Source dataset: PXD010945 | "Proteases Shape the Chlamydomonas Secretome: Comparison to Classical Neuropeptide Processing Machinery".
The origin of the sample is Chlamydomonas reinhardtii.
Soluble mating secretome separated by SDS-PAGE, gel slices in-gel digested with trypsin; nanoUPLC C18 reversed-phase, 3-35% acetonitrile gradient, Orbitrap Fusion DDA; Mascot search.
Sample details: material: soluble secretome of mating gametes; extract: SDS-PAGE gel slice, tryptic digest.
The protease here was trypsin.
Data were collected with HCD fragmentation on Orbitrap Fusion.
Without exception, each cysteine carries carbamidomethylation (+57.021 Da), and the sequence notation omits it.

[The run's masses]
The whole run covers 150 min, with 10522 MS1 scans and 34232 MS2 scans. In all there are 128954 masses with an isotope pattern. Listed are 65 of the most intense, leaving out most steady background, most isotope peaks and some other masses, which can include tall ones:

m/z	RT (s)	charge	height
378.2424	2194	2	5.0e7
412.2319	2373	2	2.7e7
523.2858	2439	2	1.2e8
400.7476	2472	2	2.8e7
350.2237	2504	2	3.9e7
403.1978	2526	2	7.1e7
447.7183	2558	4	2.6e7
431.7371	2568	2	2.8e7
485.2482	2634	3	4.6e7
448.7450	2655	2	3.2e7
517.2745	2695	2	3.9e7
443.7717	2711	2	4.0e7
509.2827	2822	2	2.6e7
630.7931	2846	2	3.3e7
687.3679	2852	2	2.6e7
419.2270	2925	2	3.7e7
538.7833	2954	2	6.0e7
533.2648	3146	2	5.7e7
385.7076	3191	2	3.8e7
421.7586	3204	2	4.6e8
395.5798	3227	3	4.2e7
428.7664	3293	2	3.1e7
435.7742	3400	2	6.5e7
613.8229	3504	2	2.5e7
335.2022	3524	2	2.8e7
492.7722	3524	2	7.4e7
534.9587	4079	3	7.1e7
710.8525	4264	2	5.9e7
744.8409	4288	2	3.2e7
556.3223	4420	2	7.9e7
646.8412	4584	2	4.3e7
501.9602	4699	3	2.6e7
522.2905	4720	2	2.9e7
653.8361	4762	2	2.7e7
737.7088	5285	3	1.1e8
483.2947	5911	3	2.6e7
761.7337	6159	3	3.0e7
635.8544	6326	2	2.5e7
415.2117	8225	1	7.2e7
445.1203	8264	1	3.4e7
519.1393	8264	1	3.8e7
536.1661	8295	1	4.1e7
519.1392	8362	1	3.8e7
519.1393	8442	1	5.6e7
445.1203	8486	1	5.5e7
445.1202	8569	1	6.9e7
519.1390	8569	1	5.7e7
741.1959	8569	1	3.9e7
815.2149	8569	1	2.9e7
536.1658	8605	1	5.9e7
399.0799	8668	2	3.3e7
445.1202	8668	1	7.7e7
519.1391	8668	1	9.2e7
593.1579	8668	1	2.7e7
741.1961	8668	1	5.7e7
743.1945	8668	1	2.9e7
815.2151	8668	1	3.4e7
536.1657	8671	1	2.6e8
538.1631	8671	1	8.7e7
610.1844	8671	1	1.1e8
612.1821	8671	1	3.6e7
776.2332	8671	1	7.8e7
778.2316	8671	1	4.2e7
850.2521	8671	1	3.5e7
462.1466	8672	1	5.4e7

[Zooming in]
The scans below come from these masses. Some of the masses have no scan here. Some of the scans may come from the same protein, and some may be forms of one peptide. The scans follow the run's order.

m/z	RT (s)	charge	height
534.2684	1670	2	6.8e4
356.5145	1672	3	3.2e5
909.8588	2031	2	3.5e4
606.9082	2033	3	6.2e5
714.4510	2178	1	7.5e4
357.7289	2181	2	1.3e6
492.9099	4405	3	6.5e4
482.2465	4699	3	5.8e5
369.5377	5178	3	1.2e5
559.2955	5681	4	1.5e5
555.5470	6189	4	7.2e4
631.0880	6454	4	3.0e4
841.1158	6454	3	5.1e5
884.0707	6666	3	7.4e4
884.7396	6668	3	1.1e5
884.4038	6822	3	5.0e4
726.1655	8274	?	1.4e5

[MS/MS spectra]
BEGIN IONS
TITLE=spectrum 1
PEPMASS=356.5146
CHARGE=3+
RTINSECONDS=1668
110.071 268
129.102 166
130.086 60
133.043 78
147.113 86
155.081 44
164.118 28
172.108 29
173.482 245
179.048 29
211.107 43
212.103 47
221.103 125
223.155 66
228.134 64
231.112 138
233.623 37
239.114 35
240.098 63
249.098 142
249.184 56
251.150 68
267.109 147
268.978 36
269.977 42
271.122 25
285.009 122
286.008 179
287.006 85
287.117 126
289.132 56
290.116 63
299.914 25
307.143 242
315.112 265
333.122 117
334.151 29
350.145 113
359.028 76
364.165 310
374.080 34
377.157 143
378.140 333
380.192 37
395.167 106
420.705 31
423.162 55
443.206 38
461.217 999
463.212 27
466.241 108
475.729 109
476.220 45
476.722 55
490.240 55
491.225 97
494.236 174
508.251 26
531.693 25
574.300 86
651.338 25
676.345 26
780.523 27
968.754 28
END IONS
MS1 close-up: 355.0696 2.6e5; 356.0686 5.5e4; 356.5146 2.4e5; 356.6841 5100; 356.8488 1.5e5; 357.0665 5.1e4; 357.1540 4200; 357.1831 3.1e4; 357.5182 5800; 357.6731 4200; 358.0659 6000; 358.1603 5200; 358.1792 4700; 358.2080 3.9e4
Ranked matches:
#1 VQEHIPGCK - confident
Source protein: 4-hydroxy-tetrahydrodipicolinate synthase (CHLRE_02g107300v5, A0A2K3E2N0)
Peaks accounted for:
110.071: imm H
129.102: y1-H2O
130.086: y1-NH3
133.043: imm C(cam)
147.113: y1
155.081: internal PG
211.107: b2-NH3
223.155: internal HI-CO
228.134: b2
231.112: y4++
239.114: internal EH-CO
249.098: internal EH-H2O
251.150: internal HI
267.109: internal EH
289.132: y2-H2O
290.116: y2-NH3
307.143: y2
315.112: internal PGC
364.165: y3
377.157: internal QEH-H2O
380.192: internal EHI
395.167: internal QEH
420.705: y7++
443.206: y4-H2O
461.217: y4
466.241: a4
475.729: y8-H2O++
476.220: b4-H2O
494.236: b4
508.251: internal QEHI
574.300: y5

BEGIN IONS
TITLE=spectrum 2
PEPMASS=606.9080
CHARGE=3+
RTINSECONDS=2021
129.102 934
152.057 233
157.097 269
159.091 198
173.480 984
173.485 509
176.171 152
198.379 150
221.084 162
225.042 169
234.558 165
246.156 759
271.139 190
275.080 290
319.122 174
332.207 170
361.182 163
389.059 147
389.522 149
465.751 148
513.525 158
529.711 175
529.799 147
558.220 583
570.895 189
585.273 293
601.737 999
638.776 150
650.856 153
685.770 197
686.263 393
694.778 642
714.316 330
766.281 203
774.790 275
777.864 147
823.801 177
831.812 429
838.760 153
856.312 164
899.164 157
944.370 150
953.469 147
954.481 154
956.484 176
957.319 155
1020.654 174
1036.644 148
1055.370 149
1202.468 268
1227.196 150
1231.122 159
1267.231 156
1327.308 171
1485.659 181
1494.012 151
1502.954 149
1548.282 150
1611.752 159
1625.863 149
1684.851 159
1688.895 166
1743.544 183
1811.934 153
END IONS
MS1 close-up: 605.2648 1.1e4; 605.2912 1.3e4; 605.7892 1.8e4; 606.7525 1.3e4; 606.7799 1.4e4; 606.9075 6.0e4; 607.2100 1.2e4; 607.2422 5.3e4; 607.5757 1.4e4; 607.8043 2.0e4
Ranked matches:
#1 GVNCWSGNDDESHDAR - confident
Source protein: 4-hydroxy-tetrahydrodipicolinate synthase (CHLRE_02g107300v5, A0A2K3E2N0)
Peaks accounted for:
129.102: a2
157.097: b2
159.091: imm W
246.156: y2
271.139: b3
275.080: internal NC
361.182: y3
529.711: y9++
558.220: y10++
585.273: y5
601.737: y11++
685.770: y12-H2O++
694.778: y12++
714.316: y6
766.281: y13-NH3++
774.790: y13++
831.812: y14++
944.370: y8
1202.468: y11

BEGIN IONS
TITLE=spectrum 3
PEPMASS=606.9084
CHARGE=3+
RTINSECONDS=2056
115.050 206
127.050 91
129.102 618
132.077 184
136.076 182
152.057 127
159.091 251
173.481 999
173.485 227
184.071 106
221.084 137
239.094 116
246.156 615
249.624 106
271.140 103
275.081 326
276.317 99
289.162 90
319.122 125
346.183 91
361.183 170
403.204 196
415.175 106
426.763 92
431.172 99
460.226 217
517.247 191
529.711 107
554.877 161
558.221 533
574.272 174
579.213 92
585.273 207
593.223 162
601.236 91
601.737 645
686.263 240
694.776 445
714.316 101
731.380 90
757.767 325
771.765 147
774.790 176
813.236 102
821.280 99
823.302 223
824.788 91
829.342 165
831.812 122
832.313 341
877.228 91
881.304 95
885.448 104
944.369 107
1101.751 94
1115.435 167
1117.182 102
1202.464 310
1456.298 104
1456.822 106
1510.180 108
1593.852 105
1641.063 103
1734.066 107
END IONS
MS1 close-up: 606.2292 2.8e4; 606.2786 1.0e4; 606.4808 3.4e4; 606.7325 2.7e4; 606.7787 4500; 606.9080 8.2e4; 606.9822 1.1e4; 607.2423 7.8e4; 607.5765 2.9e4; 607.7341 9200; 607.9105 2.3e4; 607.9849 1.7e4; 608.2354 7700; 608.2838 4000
Same precursor as scan 2. The peaks in common include that scan's y8, y9++, y10++, y11, y11++, y12++, y13++ and y14++.
Ranked matches:
#1 GVNCWSGNDDESHDAR - confident
Source protein: 4-hydroxy-tetrahydrodipicolinate synthase (CHLRE_02g107300v5, A0A2K3E2N0)
Peaks accounted for:
129.102: a2
159.091: imm W
246.156: y2
249.624: y4++
271.140: b3
275.081: internal NC
361.183: y3
415.175: y7++
431.172: b4
529.711: y9++
554.877: y14+++
558.221: y10++
585.273: y5
593.223: y11-NH3++
601.236: p-NH3+++
601.737: y11++
694.776: y12++
714.316: y6
774.790: y13++
823.302: y14-NH3++
829.342: y7
831.812: y14++
944.369: y8
1115.435: y10
1202.464: y11

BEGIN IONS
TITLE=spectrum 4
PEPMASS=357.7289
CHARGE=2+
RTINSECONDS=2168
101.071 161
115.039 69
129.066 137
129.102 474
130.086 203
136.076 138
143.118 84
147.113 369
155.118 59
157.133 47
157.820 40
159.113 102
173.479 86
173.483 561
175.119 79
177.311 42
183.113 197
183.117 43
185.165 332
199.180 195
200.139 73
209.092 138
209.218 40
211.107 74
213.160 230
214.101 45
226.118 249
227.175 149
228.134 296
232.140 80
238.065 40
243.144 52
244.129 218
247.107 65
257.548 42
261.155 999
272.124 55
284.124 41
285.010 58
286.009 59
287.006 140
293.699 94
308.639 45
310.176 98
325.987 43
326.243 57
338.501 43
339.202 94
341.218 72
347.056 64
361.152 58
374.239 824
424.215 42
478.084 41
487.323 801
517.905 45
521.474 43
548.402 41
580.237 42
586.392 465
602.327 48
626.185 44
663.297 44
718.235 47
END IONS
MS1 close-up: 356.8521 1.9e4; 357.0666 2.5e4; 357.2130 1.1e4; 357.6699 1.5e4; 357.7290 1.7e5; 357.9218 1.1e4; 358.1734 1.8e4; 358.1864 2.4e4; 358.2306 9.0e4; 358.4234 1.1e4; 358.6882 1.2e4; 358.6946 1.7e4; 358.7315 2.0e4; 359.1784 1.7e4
Ranked matches:
#1 GAVLLNK - confident
Source protein: 4-hydroxy-tetrahydrodipicolinate synthase (CHLRE_02g107300v5, A0A2K3E2N0)
Peaks accounted for:
101.071: a2
129.066: b2
129.102: y1-H2O
130.086: y1-NH3
147.113: y1
185.165: internal VL-CO
199.180: internal LL-CO
200.139: a3
213.160: internal VL
227.175: internal LL
228.134: b3
243.144: y2-H2O
244.129: y2-NH3
261.155: y2
293.699: y5++
326.243: internal VLL
341.218: b4
374.239: y3
487.323: y4
586.392: y5

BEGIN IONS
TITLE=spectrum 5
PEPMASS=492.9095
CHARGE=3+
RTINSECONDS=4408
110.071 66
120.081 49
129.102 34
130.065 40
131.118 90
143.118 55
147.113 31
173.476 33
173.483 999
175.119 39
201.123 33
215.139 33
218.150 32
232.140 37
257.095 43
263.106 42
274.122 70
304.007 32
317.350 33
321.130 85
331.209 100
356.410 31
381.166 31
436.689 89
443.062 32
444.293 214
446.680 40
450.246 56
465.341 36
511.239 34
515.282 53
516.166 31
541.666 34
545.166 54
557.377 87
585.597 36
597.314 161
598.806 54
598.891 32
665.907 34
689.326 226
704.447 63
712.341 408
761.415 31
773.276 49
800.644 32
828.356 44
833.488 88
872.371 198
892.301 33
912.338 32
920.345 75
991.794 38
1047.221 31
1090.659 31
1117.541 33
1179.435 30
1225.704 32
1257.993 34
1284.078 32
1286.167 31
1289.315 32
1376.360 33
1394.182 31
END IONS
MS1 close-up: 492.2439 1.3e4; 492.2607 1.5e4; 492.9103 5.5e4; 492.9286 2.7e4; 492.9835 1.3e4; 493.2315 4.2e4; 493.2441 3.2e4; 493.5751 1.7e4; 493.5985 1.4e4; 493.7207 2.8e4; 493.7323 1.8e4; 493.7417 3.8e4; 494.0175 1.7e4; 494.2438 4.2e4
Ranked matches:
#1 VM[Dioxidation]EDHEFILVGR - probable
Source protein: 4-hydroxy-tetrahydrodipicolinate synthase (CHLRE_02g107300v5, A0A2K3E2N0)
Peaks accounted for:
110.071: imm H
120.081: imm F
175.119: y1
232.140: y2
263.106: b2
331.209: y3
444.293: y4
545.166: internal M[Dioxidation]EDH
557.377: y5
598.806: y10-H2O++
689.326: y11++
704.447: y6
773.276: b6
833.488: y7
920.345: b7

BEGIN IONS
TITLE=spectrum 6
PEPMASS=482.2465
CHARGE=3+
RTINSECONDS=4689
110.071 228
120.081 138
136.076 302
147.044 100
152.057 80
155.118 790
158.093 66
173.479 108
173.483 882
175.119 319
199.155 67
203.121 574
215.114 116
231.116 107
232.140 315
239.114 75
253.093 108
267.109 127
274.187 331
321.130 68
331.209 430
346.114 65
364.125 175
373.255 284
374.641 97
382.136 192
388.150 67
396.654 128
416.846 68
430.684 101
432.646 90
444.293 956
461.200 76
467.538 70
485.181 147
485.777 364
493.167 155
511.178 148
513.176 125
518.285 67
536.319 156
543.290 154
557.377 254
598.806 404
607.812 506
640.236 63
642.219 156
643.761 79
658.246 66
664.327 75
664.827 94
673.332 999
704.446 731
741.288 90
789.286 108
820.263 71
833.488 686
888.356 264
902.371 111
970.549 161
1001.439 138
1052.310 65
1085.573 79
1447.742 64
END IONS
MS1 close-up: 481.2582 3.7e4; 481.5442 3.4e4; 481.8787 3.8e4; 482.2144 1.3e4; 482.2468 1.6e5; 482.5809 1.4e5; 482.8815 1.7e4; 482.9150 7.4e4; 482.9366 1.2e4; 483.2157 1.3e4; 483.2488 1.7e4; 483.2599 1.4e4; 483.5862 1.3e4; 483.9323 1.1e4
Against scan 5, the neutral mass is about 31.99 Da lighter. Shared peaks include scan 5's y1, y2, y3, y4, y5, y6 and y7. Moved by the same mass, divided by the ion's charge: scan 5's b2 to 231.116, b6 to 741.288, b7 to 888.356, y11++ to 673.332.
Ranked matches:
#1 VMEDHEFILVGR - confident
Source protein: 4-hydroxy-tetrahydrodipicolinate synthase (CHLRE_02g107300v5, A0A2K3E2N0)
Peaks accounted for:
110.071: imm H
120.081: imm F
158.093: y1-NH3
175.119: y1
203.121: a2
215.114: y2-NH3
231.116: b2
232.140: y2
239.114: internal HE-CO
253.093: internal DH
267.109: internal HE
331.209: y3
364.125: internal EDH-H2O
382.136: internal EDH
444.293: y4
485.777: y8++
511.178: internal EDHE
513.176: internal MEDH
543.290: y9++
557.377: y5
598.806: y10-H2O++
607.812: y10++
664.327: y11-H2O++
664.827: y11-H2O++ 13C
673.332: y11++
704.446: y6
741.288: b6
833.488: y7
888.356: b7
970.549: y8
1001.439: b8
1085.573: y9

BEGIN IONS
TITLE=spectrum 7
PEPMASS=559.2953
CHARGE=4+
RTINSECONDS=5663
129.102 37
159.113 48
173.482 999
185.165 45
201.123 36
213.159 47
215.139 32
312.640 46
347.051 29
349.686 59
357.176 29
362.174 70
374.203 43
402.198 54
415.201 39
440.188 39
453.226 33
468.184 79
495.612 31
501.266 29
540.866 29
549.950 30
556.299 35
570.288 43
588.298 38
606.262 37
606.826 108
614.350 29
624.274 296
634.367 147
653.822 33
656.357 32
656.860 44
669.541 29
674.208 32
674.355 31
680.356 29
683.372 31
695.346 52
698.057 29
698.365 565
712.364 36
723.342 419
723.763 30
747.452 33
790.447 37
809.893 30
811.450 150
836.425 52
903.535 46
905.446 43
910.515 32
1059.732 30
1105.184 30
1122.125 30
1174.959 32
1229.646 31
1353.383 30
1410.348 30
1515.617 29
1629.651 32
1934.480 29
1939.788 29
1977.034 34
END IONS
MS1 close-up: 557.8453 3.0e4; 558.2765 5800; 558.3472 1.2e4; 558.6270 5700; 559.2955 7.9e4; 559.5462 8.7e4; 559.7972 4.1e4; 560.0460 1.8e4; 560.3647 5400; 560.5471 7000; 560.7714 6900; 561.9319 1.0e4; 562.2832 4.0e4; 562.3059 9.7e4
Ranked matches:
#1 HSN[Deamidated]GAVGVISVTSNVIPGLM[Oxidation]HK - likely
#2 HSN[Deamidated]GAVGVISVTSNVIP[Oxidation]GLMHK - unlikely
Source protein: 4-hydroxy-tetrahydrodipicolinate synthase (CHLRE_02g107300v5, A0A2K3E2N0)
Peaks accounted for, taking the likeliest candidate:
129.102: y1-H2O
185.165: internal VI-CO
201.123: internal IS
213.159: internal VI
312.640: b7++
349.686: y6++
362.174: b8++
402.198: internal VTSN
415.201: internal PGLM[Oxidation]
440.188: a5
453.226: b10-H2O++
468.184: b5
556.299: y10++
606.262: b7-H2O
606.826: y11++
624.274: b7
634.367: y6-CH4SO
653.822: b14-H2O++
656.357: y12++
656.860: y12++ 13C
695.346: a8
698.365: y6
712.364: b15++
723.342: b8
747.452: y7-CH4SO
811.450: y7
836.425: b9
905.446: b10-H2O
910.515: y8

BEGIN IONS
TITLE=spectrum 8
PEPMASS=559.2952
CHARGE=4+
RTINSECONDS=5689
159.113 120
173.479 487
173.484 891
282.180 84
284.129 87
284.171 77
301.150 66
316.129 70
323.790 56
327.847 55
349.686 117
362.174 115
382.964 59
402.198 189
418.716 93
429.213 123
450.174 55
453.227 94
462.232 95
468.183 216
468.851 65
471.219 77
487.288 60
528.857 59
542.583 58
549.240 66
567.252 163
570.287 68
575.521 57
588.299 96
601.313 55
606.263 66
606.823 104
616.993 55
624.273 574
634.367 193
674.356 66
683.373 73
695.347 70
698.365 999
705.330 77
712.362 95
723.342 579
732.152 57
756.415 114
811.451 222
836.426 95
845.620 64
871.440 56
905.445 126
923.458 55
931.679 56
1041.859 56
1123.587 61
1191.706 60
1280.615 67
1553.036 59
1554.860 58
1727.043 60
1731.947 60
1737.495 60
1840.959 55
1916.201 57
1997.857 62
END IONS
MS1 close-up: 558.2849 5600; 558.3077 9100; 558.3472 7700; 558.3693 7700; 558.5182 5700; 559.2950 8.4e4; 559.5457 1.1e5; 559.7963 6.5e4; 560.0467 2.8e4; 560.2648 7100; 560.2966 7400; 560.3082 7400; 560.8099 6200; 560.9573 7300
Ranked matches:
#1 HSN[Deamidated]GAVGVISVTSNVIPGLM[Oxidation]HK - probable
Source protein: 4-hydroxy-tetrahydrodipicolinate synthase (CHLRE_02g107300v5, A0A2K3E2N0)
Peaks accounted for:
284.129: b6++
284.171: y2
301.150: internal SNV
349.686: y6++
362.174: b8++
402.198: internal VTSN
418.716: b9++
450.174: b5-H2O
453.227: b10-H2O++
462.232: b10++
468.183: b5
549.240: b6-H2O
567.252: b6
601.313: y5
606.263: b7-H2O
606.823: y11++
624.273: b7
634.367: y6-CH4SO
695.347: a8
698.365: y6
705.330: b8-H2O
712.362: b15++
723.342: b8
756.415: y14++
811.451: y7
836.426: b9
905.445: b10-H2O
923.458: b10

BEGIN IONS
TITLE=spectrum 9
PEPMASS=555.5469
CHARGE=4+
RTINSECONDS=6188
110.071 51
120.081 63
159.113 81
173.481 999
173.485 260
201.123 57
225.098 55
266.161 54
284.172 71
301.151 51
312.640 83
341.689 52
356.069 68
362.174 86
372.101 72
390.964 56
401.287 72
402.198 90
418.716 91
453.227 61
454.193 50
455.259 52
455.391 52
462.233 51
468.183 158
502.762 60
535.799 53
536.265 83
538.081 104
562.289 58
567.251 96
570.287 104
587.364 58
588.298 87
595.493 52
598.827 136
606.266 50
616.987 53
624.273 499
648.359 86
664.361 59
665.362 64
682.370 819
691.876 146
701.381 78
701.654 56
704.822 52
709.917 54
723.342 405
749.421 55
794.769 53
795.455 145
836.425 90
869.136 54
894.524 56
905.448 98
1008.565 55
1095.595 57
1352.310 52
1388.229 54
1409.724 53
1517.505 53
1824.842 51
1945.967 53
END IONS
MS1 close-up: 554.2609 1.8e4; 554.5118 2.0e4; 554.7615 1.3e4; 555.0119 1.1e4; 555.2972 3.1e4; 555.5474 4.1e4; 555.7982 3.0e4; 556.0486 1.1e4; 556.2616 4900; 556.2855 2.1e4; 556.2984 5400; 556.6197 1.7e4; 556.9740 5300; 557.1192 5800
Ranked matches:
#1 HSN[Deamidated]GAVGVISVTSNVIPGLMHK selected as M+1 - probable
Source protein: 4-hydroxy-tetrahydrodipicolinate synthase (CHLRE_02g107300v5, A0A2K3E2N0)
Peaks accounted for:
110.071: imm H
201.123: internal IS
225.098: b2
266.161: y2-H2O
284.172: y2
301.151: internal SNV
312.640: b7++
341.689: y6++
362.174: b8++
402.198: internal VTSN
418.716: b9++
453.227: b10-H2O++
462.233: b10++
468.183: b5
502.762: b11-H2O++
536.265: internal PGLMH
562.289: b12++
567.251: b6
598.827: y11++
606.266: b7-H2O
624.273: b7
648.359: y12++
665.362: y20+++
682.370: y6
691.876: y13++
723.342: b8
795.455: y7
836.425: b9
894.524: y8
905.448: b10-H2O
1008.565: y9
1095.595: y10

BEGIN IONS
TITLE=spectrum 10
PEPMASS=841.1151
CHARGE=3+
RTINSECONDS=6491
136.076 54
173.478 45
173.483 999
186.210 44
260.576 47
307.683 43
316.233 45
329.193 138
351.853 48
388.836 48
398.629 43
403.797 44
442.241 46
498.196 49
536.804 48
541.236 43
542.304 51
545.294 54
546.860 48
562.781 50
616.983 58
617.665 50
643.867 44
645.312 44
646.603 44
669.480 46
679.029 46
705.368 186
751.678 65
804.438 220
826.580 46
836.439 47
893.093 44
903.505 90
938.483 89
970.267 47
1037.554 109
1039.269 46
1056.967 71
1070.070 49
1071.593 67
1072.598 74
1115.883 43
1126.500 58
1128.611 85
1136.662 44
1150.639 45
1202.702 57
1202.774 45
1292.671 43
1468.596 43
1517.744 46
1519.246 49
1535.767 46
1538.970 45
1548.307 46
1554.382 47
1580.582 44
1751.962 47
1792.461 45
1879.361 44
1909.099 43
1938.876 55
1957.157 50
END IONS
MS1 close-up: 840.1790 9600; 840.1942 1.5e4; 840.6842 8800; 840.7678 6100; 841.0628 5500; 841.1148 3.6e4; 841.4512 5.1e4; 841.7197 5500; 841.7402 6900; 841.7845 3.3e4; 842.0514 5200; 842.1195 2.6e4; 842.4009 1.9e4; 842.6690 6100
Ranked matches:
#1 AGLLNHFNAVLNEGPAVVYNVPGR - probable
Source protein: 4-hydroxy-tetrahydrodipicolinate synthase (CHLRE_02g107300v5, A0A2K3E2N0)
Peaks accounted for:
136.076: imm Y
329.193: y3
542.304: y5
705.368: y6
804.438: y7
903.505: y8
938.483: b9
1037.554: b10
1071.593: y10
1072.598: y10 13C
1128.611: y11
1150.639: b11

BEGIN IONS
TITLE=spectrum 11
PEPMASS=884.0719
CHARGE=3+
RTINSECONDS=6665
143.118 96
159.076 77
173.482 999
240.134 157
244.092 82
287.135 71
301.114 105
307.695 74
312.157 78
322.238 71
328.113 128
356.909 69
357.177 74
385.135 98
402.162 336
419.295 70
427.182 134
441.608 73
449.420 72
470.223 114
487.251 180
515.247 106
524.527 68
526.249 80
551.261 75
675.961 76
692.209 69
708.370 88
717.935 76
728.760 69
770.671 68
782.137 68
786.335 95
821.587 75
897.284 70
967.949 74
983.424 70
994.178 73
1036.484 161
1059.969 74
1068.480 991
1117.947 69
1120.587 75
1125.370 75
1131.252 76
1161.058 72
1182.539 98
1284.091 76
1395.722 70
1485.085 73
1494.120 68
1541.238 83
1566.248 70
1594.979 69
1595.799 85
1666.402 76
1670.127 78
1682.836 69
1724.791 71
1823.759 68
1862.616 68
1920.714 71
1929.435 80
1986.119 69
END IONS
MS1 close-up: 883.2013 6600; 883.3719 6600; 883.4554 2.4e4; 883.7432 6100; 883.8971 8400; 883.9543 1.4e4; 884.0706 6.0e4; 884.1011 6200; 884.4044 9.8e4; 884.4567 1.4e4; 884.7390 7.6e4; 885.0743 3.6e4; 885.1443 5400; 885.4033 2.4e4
Ranked matches:
#1 TGQDIPDDVVM[Oxidation]EICQHSNFLGMK - unlikely
#2 TGQDIPDDVVMEICQHSNFLGM[Oxidation]K - unlikely
Source protein: 4-hydroxy-tetrahydrodipicolinate synthase (CHLRE_02g107300v5, A0A2K3E2N0), if the peptide is right
Peaks accounted for, taking the likeliest candidate:
159.076: b2
287.135: b3
301.114: internal GQD
328.113: internal PDD
357.177: internal QDI
385.135: b4-NH3
402.162: b4
427.182: internal PDDV
487.251: a5
515.247: b5
526.249: internal PDDVV
1036.484: y18-CH4SO++
1059.969: y18-NH3++
1068.480: y18++
1182.539: y20++

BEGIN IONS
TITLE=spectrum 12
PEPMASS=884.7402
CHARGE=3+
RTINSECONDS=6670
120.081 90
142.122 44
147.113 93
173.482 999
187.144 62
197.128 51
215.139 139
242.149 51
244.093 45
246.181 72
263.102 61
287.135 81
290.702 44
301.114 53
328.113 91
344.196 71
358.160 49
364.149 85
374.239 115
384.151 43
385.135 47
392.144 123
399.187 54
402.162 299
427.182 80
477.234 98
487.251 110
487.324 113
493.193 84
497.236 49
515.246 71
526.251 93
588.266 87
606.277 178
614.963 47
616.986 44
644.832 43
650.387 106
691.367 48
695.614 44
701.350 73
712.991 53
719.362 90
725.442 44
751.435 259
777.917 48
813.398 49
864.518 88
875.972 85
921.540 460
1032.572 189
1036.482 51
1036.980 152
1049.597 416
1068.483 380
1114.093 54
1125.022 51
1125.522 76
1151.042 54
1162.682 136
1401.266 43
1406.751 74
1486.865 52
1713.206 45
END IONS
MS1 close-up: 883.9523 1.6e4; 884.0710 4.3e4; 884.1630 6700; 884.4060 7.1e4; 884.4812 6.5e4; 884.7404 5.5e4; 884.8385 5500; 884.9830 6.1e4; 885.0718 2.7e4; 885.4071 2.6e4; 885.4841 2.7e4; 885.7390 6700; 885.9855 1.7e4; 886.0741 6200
Ranked matches:
#1 TGQDIPDDVVM[Oxidation]EICQHSNFLGMK selected as M+2 - unlikely
#2 TGQDIPDDVVMEICQHSNFLGM[Oxidation]K selected as M+2 - unlikely
Source protein: 4-hydroxy-tetrahydrodipicolinate synthase (CHLRE_02g107300v5, A0A2K3E2N0), if the peptide is right
Peaks accounted for, taking the likeliest candidate:
120.081: imm F
147.113: y1
287.135: b3
384.151: b4-H2O
385.135: b4-NH3
402.162: b4
487.251: a5
497.236: b5-H2O
515.246: b5
1036.482: y18-CH4SO++
1036.980: y18-CH4SO++ 13C
1068.483: y18++
1125.022: y19++
1125.522: y19++ 13C

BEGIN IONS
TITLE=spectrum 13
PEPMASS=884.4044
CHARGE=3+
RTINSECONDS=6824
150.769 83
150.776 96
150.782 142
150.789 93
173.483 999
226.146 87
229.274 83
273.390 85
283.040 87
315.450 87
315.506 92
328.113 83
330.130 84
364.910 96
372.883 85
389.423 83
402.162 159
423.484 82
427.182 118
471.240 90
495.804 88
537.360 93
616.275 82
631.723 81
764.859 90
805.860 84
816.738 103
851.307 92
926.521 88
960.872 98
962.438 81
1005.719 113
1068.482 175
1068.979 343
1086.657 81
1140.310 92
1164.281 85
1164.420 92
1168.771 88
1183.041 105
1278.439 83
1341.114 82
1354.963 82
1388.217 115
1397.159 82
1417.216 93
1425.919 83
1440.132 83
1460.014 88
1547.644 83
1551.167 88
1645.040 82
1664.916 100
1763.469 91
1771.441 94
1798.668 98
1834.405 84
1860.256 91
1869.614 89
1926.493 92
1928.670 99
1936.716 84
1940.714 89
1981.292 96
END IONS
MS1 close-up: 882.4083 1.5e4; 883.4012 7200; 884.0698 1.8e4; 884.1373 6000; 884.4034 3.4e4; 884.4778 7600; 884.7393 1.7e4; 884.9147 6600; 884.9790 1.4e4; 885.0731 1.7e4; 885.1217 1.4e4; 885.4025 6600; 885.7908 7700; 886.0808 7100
Ranked matches:
#1 TGQDIPDDVVMEICQHSNFLGM[Oxidation]K selected as M+1 - unlikely
#2 TGQDIPDDVVM[Oxidation]EICQHSNFLGMK selected as M+1 - unlikely
Source protein: 4-hydroxy-tetrahydrodipicolinate synthase (CHLRE_02g107300v5, A0A2K3E2N0), if the peptide is right
Peaks accounted for, taking the likeliest candidate:
402.162: b4
805.860: y13++
962.438: y16++
1068.482: y18++
1068.979: y18++ 13C

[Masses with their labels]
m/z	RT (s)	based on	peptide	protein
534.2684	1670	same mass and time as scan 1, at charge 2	VQEHIPGCK	4-hydroxy-tetrahydrodipicolinate synthase (A0A2K3E2N0)
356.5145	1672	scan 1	VQEHIPGCK	4-hydroxy-tetrahydrodipicolinate synthase (A0A2K3E2N0)
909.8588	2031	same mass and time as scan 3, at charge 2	GVNCWSGNDDESHDAR	4-hydroxy-tetrahydrodipicolinate synthase (A0A2K3E2N0)
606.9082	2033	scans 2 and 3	GVNCWSGNDDESHDAR	4-hydroxy-tetrahydrodipicolinate synthase (A0A2K3E2N0)
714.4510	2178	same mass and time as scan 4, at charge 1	GAVLLNK	4-hydroxy-tetrahydrodipicolinate synthase (A0A2K3E2N0)
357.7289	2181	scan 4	GAVLLNK	4-hydroxy-tetrahydrodipicolinate synthase (A0A2K3E2N0)
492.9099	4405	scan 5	VM[Dioxidation]EDHEFILVGR	4-hydroxy-tetrahydrodipicolinate synthase (A0A2K3E2N0)
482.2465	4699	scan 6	VMEDHEFILVGR	4-hydroxy-tetrahydrodipicolinate synthase (A0A2K3E2N0)
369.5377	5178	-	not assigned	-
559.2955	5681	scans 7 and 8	HSN[Deamidated]GAVGVISVTSNVIPGLM[Oxidation]HK	4-hydroxy-tetrahydrodipicolinate synthase (A0A2K3E2N0)
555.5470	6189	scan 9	HSN[Deamidated]GAVGVISVTSNVIPGLMHK selected as M+1	4-hydroxy-tetrahydrodipicolinate synthase (A0A2K3E2N0)
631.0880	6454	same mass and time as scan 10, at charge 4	AGLLNHFNAVLNEGPAVVYNVPGR	4-hydroxy-tetrahydrodipicolinate synthase (A0A2K3E2N0)
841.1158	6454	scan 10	AGLLNHFNAVLNEGPAVVYNVPGR	4-hydroxy-tetrahydrodipicolinate synthase (A0A2K3E2N0)
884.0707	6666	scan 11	TGQDIPDDVVM[Oxidation]EICQHSNFLGMK (only a guess)	4-hydroxy-tetrahydrodipicolinate synthase (A0A2K3E2N0), if the peptide is right
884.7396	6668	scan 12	TGQDIPDDVVM[Oxidation]EICQHSNFLGMK selected as M+2 (only a guess)	4-hydroxy-tetrahydrodipicolinate synthase (A0A2K3E2N0), if the peptide is right
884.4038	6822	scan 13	TGQDIPDDVVMEICQHSNFLGM[Oxidation]K selected as M+1 (only a guess)	4-hydroxy-tetrahydrodipicolinate synthase (A0A2K3E2N0), if the peptide is right
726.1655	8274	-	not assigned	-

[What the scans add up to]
- Scans 1, 2, 3, 4, 5, 6, 7, 8, 9 and 10: 6 peptides of 4-hydroxy-tetrahydrodipicolinate synthase (CHLRE_02g107300v5, A0A2K3E2N0). These scans cover residues 161-184, 222-259, 318-333 and 337-348 of its 349 residues. Scans 11, 12 and 13 may belong here too.